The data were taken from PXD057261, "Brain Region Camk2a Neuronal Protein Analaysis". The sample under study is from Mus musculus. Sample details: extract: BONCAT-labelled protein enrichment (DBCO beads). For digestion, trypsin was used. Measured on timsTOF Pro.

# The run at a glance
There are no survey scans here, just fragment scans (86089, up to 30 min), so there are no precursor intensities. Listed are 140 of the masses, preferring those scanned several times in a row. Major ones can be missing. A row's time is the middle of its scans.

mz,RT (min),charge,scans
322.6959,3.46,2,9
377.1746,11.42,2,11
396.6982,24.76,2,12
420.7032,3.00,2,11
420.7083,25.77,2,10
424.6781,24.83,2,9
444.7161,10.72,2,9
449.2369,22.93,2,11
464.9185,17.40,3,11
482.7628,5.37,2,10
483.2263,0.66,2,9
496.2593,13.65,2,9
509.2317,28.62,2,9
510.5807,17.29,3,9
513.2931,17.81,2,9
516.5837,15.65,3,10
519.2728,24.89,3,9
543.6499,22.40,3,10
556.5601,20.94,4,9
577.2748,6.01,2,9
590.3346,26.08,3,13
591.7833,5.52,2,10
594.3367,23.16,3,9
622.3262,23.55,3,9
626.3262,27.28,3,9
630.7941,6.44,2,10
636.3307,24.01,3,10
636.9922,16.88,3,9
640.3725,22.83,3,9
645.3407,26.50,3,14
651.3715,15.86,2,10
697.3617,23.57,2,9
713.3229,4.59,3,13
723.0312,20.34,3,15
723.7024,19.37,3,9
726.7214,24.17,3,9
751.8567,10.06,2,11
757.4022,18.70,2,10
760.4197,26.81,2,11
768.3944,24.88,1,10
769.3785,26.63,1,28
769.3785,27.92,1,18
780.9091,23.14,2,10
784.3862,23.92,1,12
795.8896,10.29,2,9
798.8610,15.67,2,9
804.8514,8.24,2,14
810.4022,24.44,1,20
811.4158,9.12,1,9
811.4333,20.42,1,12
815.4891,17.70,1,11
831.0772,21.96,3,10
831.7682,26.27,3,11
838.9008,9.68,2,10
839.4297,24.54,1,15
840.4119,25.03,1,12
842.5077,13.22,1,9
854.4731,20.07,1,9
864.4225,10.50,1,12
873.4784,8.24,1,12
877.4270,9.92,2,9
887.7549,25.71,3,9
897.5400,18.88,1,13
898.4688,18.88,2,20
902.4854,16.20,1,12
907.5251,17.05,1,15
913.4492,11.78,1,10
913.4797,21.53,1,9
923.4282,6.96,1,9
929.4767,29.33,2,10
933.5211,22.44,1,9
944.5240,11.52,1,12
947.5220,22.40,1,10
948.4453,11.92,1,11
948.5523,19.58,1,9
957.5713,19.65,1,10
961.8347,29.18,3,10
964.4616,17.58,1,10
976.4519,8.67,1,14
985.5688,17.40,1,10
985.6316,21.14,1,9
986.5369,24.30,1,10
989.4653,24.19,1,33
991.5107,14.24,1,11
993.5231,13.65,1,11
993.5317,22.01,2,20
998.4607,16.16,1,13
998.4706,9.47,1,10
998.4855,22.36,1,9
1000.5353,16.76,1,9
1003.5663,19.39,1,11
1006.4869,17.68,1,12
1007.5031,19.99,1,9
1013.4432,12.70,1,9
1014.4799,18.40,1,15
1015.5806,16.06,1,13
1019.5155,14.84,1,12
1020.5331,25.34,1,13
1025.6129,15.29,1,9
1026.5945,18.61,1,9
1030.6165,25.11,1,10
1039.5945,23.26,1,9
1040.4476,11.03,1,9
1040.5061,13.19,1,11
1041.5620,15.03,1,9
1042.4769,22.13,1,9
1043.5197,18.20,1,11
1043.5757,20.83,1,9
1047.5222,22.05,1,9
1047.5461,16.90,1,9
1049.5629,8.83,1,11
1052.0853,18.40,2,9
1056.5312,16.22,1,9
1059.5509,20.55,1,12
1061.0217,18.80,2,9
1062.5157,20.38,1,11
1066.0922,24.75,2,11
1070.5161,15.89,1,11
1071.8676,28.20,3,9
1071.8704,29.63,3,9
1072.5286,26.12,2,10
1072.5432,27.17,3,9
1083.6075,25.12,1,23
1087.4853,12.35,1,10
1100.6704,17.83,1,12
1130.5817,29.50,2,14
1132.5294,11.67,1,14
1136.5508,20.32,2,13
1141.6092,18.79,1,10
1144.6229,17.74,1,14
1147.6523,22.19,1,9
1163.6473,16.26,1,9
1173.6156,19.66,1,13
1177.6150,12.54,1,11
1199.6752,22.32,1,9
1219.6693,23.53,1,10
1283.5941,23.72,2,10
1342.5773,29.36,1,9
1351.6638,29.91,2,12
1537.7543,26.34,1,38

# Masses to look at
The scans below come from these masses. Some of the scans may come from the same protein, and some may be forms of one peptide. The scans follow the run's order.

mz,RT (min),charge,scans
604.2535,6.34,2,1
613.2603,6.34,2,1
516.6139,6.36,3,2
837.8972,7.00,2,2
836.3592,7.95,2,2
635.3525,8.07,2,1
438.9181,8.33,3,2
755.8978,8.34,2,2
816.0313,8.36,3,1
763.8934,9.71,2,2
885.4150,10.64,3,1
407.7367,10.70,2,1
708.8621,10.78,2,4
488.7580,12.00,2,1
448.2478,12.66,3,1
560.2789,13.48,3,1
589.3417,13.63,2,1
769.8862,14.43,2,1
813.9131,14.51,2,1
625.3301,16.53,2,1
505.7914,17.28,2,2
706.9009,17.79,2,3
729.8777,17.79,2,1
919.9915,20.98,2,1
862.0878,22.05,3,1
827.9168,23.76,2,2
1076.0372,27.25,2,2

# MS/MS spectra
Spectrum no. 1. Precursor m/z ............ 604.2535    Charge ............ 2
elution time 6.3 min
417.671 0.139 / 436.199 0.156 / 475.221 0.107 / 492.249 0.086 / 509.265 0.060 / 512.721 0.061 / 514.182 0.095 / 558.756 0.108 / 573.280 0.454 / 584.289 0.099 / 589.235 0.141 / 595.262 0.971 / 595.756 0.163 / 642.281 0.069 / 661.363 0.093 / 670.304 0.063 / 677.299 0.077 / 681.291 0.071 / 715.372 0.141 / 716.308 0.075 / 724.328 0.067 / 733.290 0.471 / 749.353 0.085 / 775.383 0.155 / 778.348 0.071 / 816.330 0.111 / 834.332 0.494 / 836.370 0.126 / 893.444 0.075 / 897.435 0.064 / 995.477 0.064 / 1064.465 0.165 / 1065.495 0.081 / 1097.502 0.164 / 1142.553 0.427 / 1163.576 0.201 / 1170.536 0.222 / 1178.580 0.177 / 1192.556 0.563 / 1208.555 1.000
Best hit: not identified

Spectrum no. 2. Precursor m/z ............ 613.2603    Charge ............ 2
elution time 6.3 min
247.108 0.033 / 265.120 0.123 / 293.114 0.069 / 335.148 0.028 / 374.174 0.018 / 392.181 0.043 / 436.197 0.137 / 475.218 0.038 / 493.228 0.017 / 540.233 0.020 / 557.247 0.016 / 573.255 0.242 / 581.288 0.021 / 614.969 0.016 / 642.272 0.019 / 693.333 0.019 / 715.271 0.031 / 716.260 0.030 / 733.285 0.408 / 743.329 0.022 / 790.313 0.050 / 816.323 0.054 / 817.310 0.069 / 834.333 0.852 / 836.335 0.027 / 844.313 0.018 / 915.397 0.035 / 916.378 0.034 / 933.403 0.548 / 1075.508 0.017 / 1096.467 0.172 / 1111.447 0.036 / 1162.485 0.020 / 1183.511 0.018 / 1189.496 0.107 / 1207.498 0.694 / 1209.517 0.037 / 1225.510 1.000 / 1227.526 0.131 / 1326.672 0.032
Best hit: EYVTC(cam)HTC(cam)R
Estimated probability: 99%
Protein: Eukaryotic translation initiation factor 2 subunit 2 (Eif2s2, Q99L45)
Ion assignments: 265.120 a(2), 293.114 b(2), 335.148 y(2), 374.174 b(3)-H2O, 392.181 b(3), 436.197 y(3), 475.218 b(4)-H2O, 493.228 b(4), 573.255 y(4), 715.271 y(5)-H2O, 716.260 y(5)-NH3, 733.285 y(5), 790.313 b(6), 816.323 y(6)-H2O, 817.310 y(6)-NH3, 834.333 y(6), 915.397 y(7)-H2O, 916.378 y(7)-NH3, 933.403 y(7), 1096.467 y(8), 1225.510 parent

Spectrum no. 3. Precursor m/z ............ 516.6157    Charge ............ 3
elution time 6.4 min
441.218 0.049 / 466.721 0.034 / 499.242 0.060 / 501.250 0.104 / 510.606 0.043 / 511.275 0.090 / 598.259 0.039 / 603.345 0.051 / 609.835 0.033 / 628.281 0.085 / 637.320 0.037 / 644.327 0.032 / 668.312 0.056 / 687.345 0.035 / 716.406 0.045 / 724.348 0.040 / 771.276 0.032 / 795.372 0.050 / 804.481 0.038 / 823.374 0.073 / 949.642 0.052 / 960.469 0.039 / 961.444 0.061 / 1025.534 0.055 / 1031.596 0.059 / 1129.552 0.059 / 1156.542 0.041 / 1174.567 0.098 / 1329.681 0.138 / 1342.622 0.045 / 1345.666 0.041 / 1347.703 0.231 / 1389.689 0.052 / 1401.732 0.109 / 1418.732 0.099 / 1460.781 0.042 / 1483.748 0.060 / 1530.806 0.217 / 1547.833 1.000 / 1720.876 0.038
Best hit: SLEKEKETSQQLK
Estimated probability: 90%
Protein: Early endosome antigen 1 (Eea1, Q8BL66)
Ion assignments: 510.606 parent-H2O³⁺, 603.345 y(5), 609.835 y(10)²⁺, 1329.681 y(11)-H2O, 1347.703 y(11), 1401.732 b(12), 1460.781 y(12)

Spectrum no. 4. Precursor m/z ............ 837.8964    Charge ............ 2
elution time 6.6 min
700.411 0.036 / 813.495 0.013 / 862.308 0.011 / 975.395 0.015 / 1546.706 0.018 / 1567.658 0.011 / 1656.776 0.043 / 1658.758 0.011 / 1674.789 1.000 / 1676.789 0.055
Best hit: AKDDDDSDIPTAQRK
Estimated probability: 60%
Protein: C-Jun-amino-terminal kinase-interacting protein 4 (Spag9, Q58A65), if the peptide is right
Ion assignments: 700.411 y(6), 813.495 y(7), 862.308 b(8), 975.395 b(9), 1674.789 parent

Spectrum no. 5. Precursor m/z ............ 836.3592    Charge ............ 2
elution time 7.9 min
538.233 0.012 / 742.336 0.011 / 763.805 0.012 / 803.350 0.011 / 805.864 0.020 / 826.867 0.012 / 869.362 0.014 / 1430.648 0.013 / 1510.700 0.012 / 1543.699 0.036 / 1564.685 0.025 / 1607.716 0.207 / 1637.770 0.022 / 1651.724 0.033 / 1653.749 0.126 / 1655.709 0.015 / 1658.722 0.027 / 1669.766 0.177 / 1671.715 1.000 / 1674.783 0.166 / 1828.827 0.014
Best hit: KFM(ox)DQHPEM(ox)DFSK
Estimated probability: 60%
Protein: Nuclear migration protein nudC (Nudc, O35685), if the peptide is right
Ion assignments: 538.233 b(4), 763.805 y(12)-NH3²⁺, 803.350 b(6), 869.362 y(7), 1671.715 parent

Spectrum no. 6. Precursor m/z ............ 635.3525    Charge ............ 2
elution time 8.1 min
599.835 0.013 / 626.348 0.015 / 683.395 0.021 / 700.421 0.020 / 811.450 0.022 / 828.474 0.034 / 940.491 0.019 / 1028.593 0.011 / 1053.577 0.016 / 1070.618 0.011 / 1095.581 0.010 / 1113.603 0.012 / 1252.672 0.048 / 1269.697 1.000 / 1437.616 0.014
Best hit: AQLEQGGAALRR
Estimated probability: 90%
Protein: Coiled-coil and C2 domain-containing protein 1A (Cc2d1a, Q8K1A6)
Ion assignments: 599.835 y(11)²⁺, 626.348 parent-H2O²⁺, 683.395 y(7)-NH3, 700.421 y(7), 811.450 y(8)-NH3, 828.474 y(8), 940.491 y(9)-NH3, 1053.577 y(10)-NH3, 1070.618 y(10), 1095.581 b(11), 1269.697 parent

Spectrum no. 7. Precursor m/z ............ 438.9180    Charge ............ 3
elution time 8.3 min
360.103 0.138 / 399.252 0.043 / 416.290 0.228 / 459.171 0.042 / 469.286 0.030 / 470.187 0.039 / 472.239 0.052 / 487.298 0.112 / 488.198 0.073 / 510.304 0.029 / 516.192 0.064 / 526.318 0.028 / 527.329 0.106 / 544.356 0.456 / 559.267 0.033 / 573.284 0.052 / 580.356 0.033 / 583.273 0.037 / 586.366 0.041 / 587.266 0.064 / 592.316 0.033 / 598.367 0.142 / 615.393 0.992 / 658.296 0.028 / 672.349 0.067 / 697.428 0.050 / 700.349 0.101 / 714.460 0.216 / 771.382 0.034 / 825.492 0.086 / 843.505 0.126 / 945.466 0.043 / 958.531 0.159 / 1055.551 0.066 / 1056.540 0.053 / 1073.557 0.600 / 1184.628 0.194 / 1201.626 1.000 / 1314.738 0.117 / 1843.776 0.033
Best hit: LKDDEVAQLRK
Estimated probability: 99%
Protein: L-lactate dehydrogenase B chain (Ldhb, P16125)
Ion assignments: 360.103 int(DDE), 459.171 int(DDEV), 469.286 int(AQLR), 472.239 b(4), 488.198 int(KDDE), 527.329 y(4)-NH3, 544.356 y(4), 583.273 b(5)-H2O, 598.367 y(5)-NH3, 615.393 y(5), 697.428 y(6)-NH3, 700.349 b(6), 714.460 y(6), 771.382 b(7), 825.492 y(7)-H2O, 843.505 y(7), 958.531 y(8), 1055.551 y(9)-H2O, 1073.557 y(9), 1184.628 y(10)-NH3, 1314.738 parent

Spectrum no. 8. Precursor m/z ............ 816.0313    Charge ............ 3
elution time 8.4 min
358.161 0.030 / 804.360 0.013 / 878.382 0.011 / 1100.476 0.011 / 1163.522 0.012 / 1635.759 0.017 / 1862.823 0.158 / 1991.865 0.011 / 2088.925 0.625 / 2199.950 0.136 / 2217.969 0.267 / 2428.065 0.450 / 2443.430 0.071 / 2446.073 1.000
Best hit: EVEPEPTEEKDVDADEEDSRK
Estimated probability: 90%
Protein: Eukaryotic translation initiation factor 2 subunit 2 (Eif2s2, Q99L45)
Ion assignments: 358.161 b(3), 878.382 y(7), 1100.476 y(19)-H2O²⁺, 1163.522 y(10), 1862.823 y(16), 1991.865 y(17), 2088.925 y(18), 2199.950 y(19)-H2O, 2217.969 y(19), 2446.073 parent

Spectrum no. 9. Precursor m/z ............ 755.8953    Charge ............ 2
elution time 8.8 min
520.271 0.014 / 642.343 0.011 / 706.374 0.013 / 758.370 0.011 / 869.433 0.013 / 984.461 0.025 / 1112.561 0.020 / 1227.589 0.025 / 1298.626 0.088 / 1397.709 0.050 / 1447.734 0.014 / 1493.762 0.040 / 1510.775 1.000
Best hit: IVADKDYSVTANSK
Estimated probability: 99%
Protein: L-lactate dehydrogenase B chain (Ldhb, P16125)
Ion assignments: 520.271 y(5), 642.343 b(6), 706.374 y(7), 869.433 y(8), 984.461 y(9), 1112.561 y(10), 1227.589 y(11), 1298.626 y(12), 1397.709 y(13), 1510.775 parent

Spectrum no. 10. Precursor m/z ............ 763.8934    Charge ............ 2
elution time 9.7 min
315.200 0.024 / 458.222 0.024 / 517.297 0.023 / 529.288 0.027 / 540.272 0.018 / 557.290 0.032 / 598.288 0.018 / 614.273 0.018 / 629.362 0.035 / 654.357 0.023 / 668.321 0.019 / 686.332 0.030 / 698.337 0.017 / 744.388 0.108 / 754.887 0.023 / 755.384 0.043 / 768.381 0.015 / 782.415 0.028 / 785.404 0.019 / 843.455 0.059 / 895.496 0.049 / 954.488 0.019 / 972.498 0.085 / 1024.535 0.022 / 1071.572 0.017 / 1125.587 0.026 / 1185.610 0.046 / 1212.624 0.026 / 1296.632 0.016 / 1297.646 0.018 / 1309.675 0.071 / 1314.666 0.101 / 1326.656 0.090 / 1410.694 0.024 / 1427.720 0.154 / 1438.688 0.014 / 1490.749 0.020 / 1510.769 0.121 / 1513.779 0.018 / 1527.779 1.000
Best hit: VTNSTELQHQLEK
Estimated probability: 99%
Protein: Early endosome antigen 1 (Eea1, Q8BL66)
Ion assignments: 517.297 y(4), 614.273 b(6)-H2O, 654.357 y(5), 754.887 parent-H2O²⁺, 755.384 parent-NH3²⁺, 782.415 y(6), 895.496 y(7), 1024.535 y(8), 1125.587 y(9), 1212.624 y(10), 1326.656 y(11), 1410.694 y(12)-NH3, 1427.720 y(12)
Probable second peptide in the scan: TLENVEVNGEKPAK [z=2] - 315.200 y(3), 458.222 b(4), 557.290 b(5), 629.362 y(6), 686.332 b(6), 785.404 b(7)

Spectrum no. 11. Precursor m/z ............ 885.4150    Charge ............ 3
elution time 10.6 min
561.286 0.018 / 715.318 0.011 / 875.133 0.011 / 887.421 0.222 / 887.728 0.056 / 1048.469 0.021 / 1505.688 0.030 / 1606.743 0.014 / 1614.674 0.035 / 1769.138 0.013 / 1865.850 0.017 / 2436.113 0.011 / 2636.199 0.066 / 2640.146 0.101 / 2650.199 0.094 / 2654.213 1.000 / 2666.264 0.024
Best hit: KKPFM(ox)LDEEGDAQTEETQPSETK
Estimated probability: 60%
Protein: Eukaryotic translation initiation factor 2 subunit 2 (Eif2s2, Q99L45), if the peptide is right
Ion assignments: 561.286 y(5), 1048.469 y(9), 1505.688 b(13), 1606.743 b(14), 2654.213 parent

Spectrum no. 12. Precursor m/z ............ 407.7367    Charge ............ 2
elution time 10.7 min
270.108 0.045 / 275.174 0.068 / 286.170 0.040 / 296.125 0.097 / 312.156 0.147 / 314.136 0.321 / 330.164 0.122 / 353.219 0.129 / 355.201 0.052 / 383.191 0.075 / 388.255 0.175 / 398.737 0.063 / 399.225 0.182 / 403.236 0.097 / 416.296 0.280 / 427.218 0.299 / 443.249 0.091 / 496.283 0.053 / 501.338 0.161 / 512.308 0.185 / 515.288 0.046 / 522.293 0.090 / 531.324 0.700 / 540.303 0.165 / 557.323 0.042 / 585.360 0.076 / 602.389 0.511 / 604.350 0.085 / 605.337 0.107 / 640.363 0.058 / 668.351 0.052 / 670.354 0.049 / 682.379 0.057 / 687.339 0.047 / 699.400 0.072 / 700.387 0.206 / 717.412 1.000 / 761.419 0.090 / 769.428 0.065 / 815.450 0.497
Best hit: PDTILQK
Estimated probability: 99%
Protein: Eukaryotic translation initiation factor 2 subunit 2 (Eif2s2, Q99L45)
Ion assignments: 275.174 y(2), 296.125 b(3)-H2O, 312.156 int(DTI-H2O), 314.136 b(3), 330.164 int(DTI), 388.255 y(3), 398.737 parent-H2O²⁺, 399.225 parent-NH3²⁺, 427.218 b(4), 443.249 int(DTIL), 501.338 y(4), 512.308 a(5), 522.293 b(5)-H2O, 540.303 b(5), 585.360 y(5)-NH3, 602.389 y(5), 699.400 y(6)-H2O, 700.387 y(6)-NH3, 717.412 y(6)

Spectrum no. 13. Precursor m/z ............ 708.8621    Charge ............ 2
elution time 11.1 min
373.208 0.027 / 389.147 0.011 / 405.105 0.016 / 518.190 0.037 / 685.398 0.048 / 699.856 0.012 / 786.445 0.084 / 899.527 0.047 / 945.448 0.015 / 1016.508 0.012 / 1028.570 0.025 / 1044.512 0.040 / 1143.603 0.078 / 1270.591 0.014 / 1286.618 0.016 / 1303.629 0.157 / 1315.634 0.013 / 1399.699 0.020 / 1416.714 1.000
Best hit: IC(cam)DEITGRVPEK
Estimated probability: 99%
Protein: Glycerol-3-phosphate dehydrogenase 1-like protein (Gpd1l, Q3ULJ0)
Ion assignments: 373.208 y(3), 389.147 b(3), 405.105 int(C(cam)DE), 518.190 b(4), 685.398 y(6), 699.856 parent-H2O²⁺, 786.445 y(7), 899.527 y(8), 945.448 b(8), 1028.570 y(9), 1044.512 b(9), 1143.603 y(10), 1303.629 y(11), 1416.714 parent

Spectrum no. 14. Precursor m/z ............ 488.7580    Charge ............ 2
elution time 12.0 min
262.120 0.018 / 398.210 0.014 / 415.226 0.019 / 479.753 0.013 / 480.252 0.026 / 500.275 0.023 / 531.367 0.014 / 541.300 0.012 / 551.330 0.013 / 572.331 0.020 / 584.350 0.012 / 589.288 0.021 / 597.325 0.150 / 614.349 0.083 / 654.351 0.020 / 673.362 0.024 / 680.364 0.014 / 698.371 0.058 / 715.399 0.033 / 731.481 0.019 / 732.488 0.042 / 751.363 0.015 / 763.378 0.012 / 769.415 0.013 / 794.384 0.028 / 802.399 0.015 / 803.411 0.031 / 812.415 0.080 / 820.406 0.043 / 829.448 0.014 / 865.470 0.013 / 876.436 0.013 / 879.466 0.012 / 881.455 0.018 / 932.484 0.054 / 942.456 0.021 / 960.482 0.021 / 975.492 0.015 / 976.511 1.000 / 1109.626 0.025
Best hit: FNTPWRR
Estimated probability: 98%
Protein: Vesicular glutamate transporter 1 (Slc17a7, Q3TXX4) (or a close relative)
Ion assignments: 262.120 b(2), 415.226 y(6)²⁺, 479.753 parent-H2O²⁺, 480.252 parent-NH3²⁺, 500.275 y(3)-NH3, 597.325 y(4)-NH3, 614.349 y(4), 698.371 y(5)-NH3, 715.399 y(5), 802.399 b(6), 812.415 y(6)-NH3, 829.448 y(6), 976.511 parent

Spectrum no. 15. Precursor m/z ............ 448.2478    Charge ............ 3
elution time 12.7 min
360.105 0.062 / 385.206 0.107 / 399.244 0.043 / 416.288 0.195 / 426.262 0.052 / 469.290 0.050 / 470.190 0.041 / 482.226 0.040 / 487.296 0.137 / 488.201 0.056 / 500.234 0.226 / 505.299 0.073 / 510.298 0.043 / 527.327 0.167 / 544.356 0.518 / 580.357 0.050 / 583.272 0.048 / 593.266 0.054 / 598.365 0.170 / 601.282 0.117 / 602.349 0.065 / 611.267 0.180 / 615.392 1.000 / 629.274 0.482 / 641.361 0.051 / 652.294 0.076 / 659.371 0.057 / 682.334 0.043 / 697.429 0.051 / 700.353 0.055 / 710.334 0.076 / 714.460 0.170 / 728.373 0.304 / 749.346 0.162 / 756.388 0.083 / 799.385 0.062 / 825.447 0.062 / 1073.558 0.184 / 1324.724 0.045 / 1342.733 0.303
Relative to scan 7, this peptide measures about 27.99 Da heavier. Recurring here: that scan's y(4), y(5), y(6) and y(9). Moved by the same mass: that scan's b(4) to 500.234, b(7) to 799.385.
Best hit: (fo)-LKDDEVAQLRK
Estimated probability: 90%
Protein: L-lactate dehydrogenase B chain (Ldhb, P16125)
Ion assignments: 360.105 int(DDE), 385.206 b(3), 469.290 int(AQLR), 482.226 b(4)-H2O, 488.201 int(KDDE), 500.234 b(4), 527.327 y(4)-NH3, 544.356 y(4), 598.365 y(5)-NH3, 601.282 a(5), 611.267 b(5)-H2O, 615.392 y(5), 629.274 b(5), 697.429 y(6)-NH3, 710.334 b(6)-H2O, 714.460 y(6), 799.385 b(7), 1073.558 y(9), 1342.733 parent

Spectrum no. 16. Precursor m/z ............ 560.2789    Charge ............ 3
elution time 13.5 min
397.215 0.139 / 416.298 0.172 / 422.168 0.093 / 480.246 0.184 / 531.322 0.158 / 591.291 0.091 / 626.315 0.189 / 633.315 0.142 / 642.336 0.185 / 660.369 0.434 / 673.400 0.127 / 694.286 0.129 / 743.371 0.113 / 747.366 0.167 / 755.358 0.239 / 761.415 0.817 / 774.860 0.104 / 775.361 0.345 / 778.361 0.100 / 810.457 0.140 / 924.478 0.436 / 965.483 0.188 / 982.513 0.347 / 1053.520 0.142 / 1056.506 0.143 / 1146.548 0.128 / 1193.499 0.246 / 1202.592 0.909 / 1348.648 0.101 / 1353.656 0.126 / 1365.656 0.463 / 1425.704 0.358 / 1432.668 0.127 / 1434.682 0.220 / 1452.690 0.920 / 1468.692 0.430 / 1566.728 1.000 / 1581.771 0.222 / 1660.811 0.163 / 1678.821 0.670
Best hit: PLDATQEYTEDLRK
Estimated probability: 99%
Protein: Golgi-resident adenosine 3',5'-bisphosphate 3'-phosphatase (Bpnt2, Q80V26)
Ion assignments: 416.298 y(3), 480.246 b(5)-H2O, 531.322 y(4), 591.291 y(9)²⁺, 626.315 b(6), 660.369 y(5), 755.358 b(7), 761.415 y(6), 924.478 y(7), 1053.520 y(8), 1353.656 y(11), 1468.692 y(12), 1581.771 y(13), 1678.821 parent

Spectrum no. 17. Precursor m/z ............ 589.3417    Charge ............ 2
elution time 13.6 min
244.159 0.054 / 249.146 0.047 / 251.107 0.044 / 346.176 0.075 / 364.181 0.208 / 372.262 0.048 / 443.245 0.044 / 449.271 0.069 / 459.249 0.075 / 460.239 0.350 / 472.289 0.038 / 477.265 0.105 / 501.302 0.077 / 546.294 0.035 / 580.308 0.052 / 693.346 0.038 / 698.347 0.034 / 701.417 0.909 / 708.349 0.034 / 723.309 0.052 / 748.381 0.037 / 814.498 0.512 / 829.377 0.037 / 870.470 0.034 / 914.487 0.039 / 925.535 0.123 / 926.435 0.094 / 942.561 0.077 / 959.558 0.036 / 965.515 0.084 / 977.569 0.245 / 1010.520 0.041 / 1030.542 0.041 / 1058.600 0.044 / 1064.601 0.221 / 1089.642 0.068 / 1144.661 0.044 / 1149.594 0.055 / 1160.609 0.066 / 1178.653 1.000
Best hit: LSYLLSEKPK
Estimated probability: 99%
Protein: FAST kinase domain-containing protein 4 (Tbrg4, Q91YM4)
Ion assignments: 346.176 b(3)-H2O, 364.181 b(3), 372.262 y(3), 449.271 a(4), 459.249 b(8)-NH3²⁺, 477.265 b(4), 501.302 y(4), 701.417 y(6), 814.498 y(7), 959.558 y(8)-H2O, 977.569 y(8), 1064.601 y(9)

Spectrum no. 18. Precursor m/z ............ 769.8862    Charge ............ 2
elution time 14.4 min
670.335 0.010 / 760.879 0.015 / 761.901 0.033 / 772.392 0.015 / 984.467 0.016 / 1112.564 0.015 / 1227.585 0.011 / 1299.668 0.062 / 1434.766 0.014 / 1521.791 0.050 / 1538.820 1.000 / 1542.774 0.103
Best hit: (fo)-IVADKDYSVTANSK
Estimated probability: 40%
Protein: L-lactate dehydrogenase B chain (Ldhb, P16125), if the peptide is right
Ion assignments: 670.335 b(6), 760.879 parent-H2O²⁺, 984.467 y(9), 1112.564 y(10), 1227.585 y(11)

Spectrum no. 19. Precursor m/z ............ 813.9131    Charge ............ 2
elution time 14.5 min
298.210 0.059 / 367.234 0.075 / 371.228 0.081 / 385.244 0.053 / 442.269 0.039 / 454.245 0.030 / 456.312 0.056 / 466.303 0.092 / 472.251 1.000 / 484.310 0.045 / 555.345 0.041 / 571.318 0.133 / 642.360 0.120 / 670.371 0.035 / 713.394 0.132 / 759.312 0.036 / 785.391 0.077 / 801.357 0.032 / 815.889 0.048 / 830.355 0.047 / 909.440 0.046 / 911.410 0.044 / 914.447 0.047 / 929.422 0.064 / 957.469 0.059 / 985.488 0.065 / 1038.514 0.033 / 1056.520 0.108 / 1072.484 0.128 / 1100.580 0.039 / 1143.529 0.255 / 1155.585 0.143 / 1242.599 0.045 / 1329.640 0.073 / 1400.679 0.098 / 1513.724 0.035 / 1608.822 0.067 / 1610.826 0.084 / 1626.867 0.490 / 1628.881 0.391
Best hit: LIASVADDEAAVPNNK
Estimated probability: 90%
Protein: L-lactate dehydrogenase B chain (Ldhb, P16125)
Ion assignments: 298.210 b(3), 367.234 b(4)-H2O, 371.228 int(IASV), 385.244 b(4), 466.303 b(5)-H2O, 472.251 y(4), 484.310 b(5), 555.345 b(6), 571.318 y(5), 642.360 y(6), 670.371 b(7), 713.394 y(7), 785.391 b(8), 914.447 b(9), 957.469 y(9), 985.488 b(10), 1038.514 b(11)-H2O, 1056.520 b(11), 1072.484 y(10), 1143.529 y(11), 1155.585 b(12), 1242.599 y(12), 1329.640 y(13), 1400.679 y(14), 1513.724 y(15)

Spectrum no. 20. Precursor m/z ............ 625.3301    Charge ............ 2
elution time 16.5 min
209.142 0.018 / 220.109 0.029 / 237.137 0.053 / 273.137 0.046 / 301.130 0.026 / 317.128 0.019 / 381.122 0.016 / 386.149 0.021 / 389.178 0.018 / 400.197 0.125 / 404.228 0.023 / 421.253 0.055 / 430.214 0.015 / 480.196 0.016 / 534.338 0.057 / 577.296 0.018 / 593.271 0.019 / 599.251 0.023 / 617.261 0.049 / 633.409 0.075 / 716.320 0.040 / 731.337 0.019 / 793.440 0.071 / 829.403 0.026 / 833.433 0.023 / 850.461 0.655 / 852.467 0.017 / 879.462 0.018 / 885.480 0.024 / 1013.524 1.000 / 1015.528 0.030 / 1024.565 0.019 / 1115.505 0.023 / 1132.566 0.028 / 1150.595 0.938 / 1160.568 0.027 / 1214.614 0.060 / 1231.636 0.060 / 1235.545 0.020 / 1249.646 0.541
Best hit: VHYGC(cam)VIFVR
Estimated probability: 99%
Protein: Vesicular glutamate transporter 1 (Slc17a7, Q3TXX4) (or a close relative)
Ion assignments: 209.142 a(2), 237.137 b(2), 273.137 int(HY-CO), 301.130 int(HY), 317.128 int(GC(cam)V), 381.122 int(YGC(cam)), 400.197 b(3), 404.228 y(3)-NH3, 421.253 y(3), 430.214 int(GC(cam)VI), 534.338 y(4), 633.409 y(5), 716.320 b(6), 793.440 y(6), 829.403 b(7), 833.433 y(7)-NH3, 850.461 y(7), 1013.524 y(8), 1150.595 y(9), 1249.646 parent

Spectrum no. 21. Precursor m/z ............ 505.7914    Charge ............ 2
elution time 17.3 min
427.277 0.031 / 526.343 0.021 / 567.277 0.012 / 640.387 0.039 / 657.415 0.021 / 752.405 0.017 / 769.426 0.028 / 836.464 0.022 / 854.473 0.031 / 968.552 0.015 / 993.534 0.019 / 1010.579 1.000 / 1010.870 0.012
Best hit: (pyro)-QIENVLRR
Estimated probability: 90%
Protein: Eukaryotic translation initiation factor 2 subunit 2 (Eif2s2, Q99L45)
Ion assignments: 427.277 y(3)-NH3, 526.343 y(4)-NH3, 567.277 b(5), 640.387 y(5)-NH3, 657.415 y(5), 769.426 y(6)-NH3, 836.464 b(7), 1010.579 parent

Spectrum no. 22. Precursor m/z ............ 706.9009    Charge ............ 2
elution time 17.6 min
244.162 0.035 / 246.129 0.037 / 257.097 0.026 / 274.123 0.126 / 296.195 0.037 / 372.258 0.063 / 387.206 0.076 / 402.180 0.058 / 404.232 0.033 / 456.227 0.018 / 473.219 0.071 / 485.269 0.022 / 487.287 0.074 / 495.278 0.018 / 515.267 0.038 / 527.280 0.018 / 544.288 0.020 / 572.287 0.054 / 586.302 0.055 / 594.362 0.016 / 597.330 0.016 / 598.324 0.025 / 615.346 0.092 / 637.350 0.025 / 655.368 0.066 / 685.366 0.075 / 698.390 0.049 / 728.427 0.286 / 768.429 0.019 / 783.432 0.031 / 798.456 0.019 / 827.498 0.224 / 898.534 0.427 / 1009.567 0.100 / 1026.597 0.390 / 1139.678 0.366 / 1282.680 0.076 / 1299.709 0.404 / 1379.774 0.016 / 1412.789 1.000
Best hit: IC(cam)IQAVLQDKPK
Estimated probability: 99%
Protein: Transmembrane protein 214 (Tmem214, Q8BM55)
Ion assignments: 244.162 y(2), 246.129 a(2), 274.123 b(2), 372.258 y(3), 387.206 b(3), 402.180 int(C(cam)IQ), 473.219 int(C(cam)IQA), 485.269 int(LQDK), 487.287 y(4), 515.267 b(4), 586.302 b(5), 597.330 y(5)-H2O, 598.324 y(5)-NH3, 615.346 y(5), 685.366 b(6), 698.390 parent-NH3²⁺, 728.427 y(6), 798.456 b(7), 827.498 y(7), 898.534 y(8), 1009.567 y(9)-NH3, 1026.597 y(9), 1139.678 y(10), 1282.680 y(11)-NH3, 1299.709 y(11), 1412.789 parent

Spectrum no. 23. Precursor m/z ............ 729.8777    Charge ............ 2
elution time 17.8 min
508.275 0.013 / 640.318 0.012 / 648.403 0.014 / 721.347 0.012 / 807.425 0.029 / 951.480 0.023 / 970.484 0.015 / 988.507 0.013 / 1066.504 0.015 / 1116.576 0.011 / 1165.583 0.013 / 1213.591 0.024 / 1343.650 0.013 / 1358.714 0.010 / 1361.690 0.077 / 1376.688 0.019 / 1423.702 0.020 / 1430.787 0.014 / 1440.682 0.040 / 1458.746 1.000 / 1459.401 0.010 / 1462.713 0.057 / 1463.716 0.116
Best hit: PPVVDGELYNEVK
Estimated probability: 90%
Protein: Nuclear migration protein nudC (Nudc, O35685)
Ion assignments: 508.275 b(5), 807.425 b(8), 951.480 y(8), 970.484 b(9), 1066.504 y(9), 1165.583 y(10), 1213.591 b(11), 1361.690 y(12), 1458.746 parent

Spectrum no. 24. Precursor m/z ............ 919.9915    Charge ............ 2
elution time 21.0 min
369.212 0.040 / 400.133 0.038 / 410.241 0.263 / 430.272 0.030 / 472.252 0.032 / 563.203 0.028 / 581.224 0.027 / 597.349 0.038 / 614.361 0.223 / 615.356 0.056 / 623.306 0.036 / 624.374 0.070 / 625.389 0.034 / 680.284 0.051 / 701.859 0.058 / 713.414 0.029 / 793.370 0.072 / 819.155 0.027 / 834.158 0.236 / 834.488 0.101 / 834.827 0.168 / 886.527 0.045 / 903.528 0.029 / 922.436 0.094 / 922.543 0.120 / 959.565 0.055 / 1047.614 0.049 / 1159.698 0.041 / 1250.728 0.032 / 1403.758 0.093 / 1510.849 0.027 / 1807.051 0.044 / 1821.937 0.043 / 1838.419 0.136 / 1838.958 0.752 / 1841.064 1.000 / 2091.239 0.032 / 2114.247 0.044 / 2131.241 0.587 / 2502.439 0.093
Best hit: SDQSYVISFVVPNQKK
Estimated probability: 90%
Protein: Long-chain-fatty-acid--CoA ligase 4 (Acsl4, Q9QUJ7)
Ion assignments: 563.203 b(5)-H2O, 581.224 b(5), 614.361 y(5), 680.284 b(6), 793.370 b(7), 959.565 y(8), 1159.698 y(10), 1838.958 parent

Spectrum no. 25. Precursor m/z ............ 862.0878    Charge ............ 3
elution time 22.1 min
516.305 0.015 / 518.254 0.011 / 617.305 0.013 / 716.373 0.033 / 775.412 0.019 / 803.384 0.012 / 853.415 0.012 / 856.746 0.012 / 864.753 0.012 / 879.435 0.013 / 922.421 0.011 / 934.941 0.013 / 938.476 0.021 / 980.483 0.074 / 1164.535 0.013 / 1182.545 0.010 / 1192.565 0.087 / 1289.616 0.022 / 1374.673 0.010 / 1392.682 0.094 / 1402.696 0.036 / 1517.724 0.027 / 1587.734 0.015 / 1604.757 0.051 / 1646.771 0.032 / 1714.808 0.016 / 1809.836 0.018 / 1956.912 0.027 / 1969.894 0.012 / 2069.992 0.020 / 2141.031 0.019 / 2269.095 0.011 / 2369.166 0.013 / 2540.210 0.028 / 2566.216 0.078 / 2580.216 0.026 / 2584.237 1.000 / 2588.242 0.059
Best hit: SEVQAIIESTPELDM(ox)DKDLSGYK
Estimated probability: 90%
Protein: C-Jun-amino-terminal kinase-interacting protein 4 (Spag9, Q58A65)
Ion assignments: 922.421 y(16)²⁺, 1714.808 y(15), 1956.912 y(17), 2069.992 y(18), 2141.031 y(19), 2269.095 y(20), 2584.237 parent

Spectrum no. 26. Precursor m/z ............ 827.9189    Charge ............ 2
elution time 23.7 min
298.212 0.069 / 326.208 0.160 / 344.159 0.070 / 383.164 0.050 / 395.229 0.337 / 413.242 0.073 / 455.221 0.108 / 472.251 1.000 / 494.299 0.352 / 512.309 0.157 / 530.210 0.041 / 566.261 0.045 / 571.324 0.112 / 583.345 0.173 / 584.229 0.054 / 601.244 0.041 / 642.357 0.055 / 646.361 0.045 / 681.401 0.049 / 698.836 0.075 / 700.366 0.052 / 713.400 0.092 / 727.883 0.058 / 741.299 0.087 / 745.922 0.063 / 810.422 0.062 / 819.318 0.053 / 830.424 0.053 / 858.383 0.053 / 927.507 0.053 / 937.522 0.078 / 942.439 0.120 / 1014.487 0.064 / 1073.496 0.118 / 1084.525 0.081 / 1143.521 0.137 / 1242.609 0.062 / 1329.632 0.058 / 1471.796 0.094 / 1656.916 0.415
Compared with scan 19, the neutral mass is about 28.01 Da heavier. The peaks in common include scan 19's y(4), y(5), y(6), y(7), y(11), y(12) and y(13). Shifted by that mass: that scan's b(5) to 512.309, b(6) to 583.345, b(9) to 942.439, b(11) to 1084.525.
Best hit: (fo)-LIASVADDEAAVPNNK
Estimated probability: 90%
Protein: L-lactate dehydrogenase B chain (Ldhb, P16125)
Ion assignments: 298.212 a(3), 326.208 b(3), 395.229 b(4)-H2O, 413.242 b(4), 455.221 y(4)-NH3, 472.251 y(4), 494.299 b(5)-H2O, 512.309 b(5), 571.324 y(5), 583.345 b(6), 642.357 y(6), 713.400 y(7), 942.439 b(9), 1084.525 b(11), 1143.521 y(11), 1242.609 y(12), 1329.632 y(13)

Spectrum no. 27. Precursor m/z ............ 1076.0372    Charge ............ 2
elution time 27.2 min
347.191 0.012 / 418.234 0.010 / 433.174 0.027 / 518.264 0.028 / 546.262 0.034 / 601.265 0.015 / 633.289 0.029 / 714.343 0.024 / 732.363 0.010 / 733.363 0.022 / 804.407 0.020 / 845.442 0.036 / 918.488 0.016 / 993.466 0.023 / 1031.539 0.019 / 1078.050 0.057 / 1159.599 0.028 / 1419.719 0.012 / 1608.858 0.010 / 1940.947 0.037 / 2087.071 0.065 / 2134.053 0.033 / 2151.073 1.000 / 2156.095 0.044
Best hit: M(ox)GIDISVLM(ox)GANIASEVAAEK
Estimated probability: 99%
Protein: Glycerol-3-phosphate dehydrogenase 1-like protein (Gpd1l, Q3ULJ0)
Ion assignments: 347.191 y(3), 418.234 y(4), 433.174 b(4), 518.264 a(5), 546.262 b(5), 633.289 b(6), 714.343 b(7)-H2O, 732.363 b(7), 733.363 y(7), 804.407 y(8), 845.442 b(8), 1031.539 y(10), 1159.599 y(12), 1419.719 y(14), 2151.073 parent

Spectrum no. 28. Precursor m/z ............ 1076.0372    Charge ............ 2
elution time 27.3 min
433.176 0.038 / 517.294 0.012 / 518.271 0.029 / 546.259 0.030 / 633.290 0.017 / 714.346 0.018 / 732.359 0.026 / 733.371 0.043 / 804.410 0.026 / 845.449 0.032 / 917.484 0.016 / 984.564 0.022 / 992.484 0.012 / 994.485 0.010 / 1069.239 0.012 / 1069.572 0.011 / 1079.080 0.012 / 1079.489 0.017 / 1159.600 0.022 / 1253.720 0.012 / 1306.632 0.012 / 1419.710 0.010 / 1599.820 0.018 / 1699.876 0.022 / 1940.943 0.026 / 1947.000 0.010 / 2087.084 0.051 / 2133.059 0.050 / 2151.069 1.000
Same precursor as scan 27 and at about the same time. The peaks in common include scan 27's b(5), b(6), b(7), b(8), y(7), y(8), y(12) and y(14).
Best hit: M(ox)GIDISVLM(ox)GANIASEVAAEK
Estimated probability: 99%
Protein: Glycerol-3-phosphate dehydrogenase 1-like protein (Gpd1l, Q3ULJ0)
Ion assignments: 433.176 b(4), 517.294 y(5), 546.259 b(5), 633.290 b(6), 714.346 b(7)-H2O, 732.359 b(7), 733.371 y(7), 804.410 y(8), 845.449 b(8), 917.484 y(9), 992.484 b(9), 1159.600 y(12), 1306.632 y(13), 1419.710 y(14), 1947.000 y(19), 2151.069 parent

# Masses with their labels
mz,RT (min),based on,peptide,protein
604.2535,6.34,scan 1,not assigned,-
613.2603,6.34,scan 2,EYVTC(cam)HTC(cam)R,Eif2s2
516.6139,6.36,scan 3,SLEKEKETSQQLK,Eea1
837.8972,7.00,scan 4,AKDDDDSDIPTAQRK (uncertain),"Spag9, if the peptide is right"
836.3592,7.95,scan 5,KFM(ox)DQHPEM(ox)DFSK (uncertain),"Nudc, if the peptide is right"
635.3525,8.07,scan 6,AQLEQGGAALRR,Cc2d1a
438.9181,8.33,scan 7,LKDDEVAQLRK,Ldhb
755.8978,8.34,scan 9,IVADKDYSVTANSK,Ldhb
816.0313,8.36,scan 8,EVEPEPTEEKDVDADEEDSRK,Eif2s2
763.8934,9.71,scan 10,VTNSTELQHQLEK,Eea1
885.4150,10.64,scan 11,KKPFM(ox)LDEEGDAQTEETQPSETK (uncertain),"Eif2s2, if the peptide is right"
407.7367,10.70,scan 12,PDTILQK,Eif2s2
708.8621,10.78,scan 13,IC(cam)DEITGRVPEK,Gpd1l
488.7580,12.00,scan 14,FNTPWRR,Slc17a7 (or a close relative)
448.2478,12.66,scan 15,(fo)-LKDDEVAQLRK,Ldhb
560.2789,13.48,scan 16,PLDATQEYTEDLRK,Bpnt2
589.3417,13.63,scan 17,LSYLLSEKPK,Tbrg4
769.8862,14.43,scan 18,(fo)-IVADKDYSVTANSK (only a guess),"Ldhb, if the peptide is right"
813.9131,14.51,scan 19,LIASVADDEAAVPNNK,Ldhb
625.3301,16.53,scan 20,VHYGC(cam)VIFVR,Slc17a7 (or a close relative)
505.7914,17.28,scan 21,(pyro)-QIENVLRR,Eif2s2
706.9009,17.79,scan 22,IC(cam)IQAVLQDKPK,Tmem214
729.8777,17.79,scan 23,PPVVDGELYNEVK,Nudc
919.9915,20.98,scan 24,SDQSYVISFVVPNQKK,Acsl4
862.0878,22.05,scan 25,SEVQAIIESTPELDM(ox)DKDLSGYK,Spag9
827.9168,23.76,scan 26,(fo)-LIASVADDEAAVPNNK,Ldhb
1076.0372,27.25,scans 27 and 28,M(ox)GIDISVLM(ox)GANIASEVAAEK,Gpd1l

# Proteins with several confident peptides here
- Scans 2, 8, 12 and 21: 4 peptides of Eukaryotic translation initiation factor 2 subunit 2 (Eif2s2, Q99L45). These scans cover residues 43-63, 264-271, 275-283 and 285-291 of its 331 residues. Scan 11 may belong here too.
- Scans 3 and 10: 2 peptides of Early endosome antigen 1 (Eea1, Q8BL66). These scans cover residues 473-485 and 918-930 of its 1411 residues.
- Scans 7, 9, 15, 19 and 26: 3 peptides of L-lactate dehydrogenase B chain (Ldhb, P16125). These scans cover residues 8-23, 78-91 and 309-319 of its 334 residues. Scan 18 may belong here too.
- Scans 13, 27 and 28: 2 peptides of Glycerol-3-phosphate dehydrogenase 1-like protein (Gpd1l, Q3ULJ0). These scans cover residues 103-114 and 142-162 of its 351 residues.
- Scans 14 and 20: 2 peptides of Vesicular glutamate transporter 1 (Slc17a7, Q3TXX4). These scans cover residues 167-176 and 291-297 of its 560 residues. Each could also come from a close relative.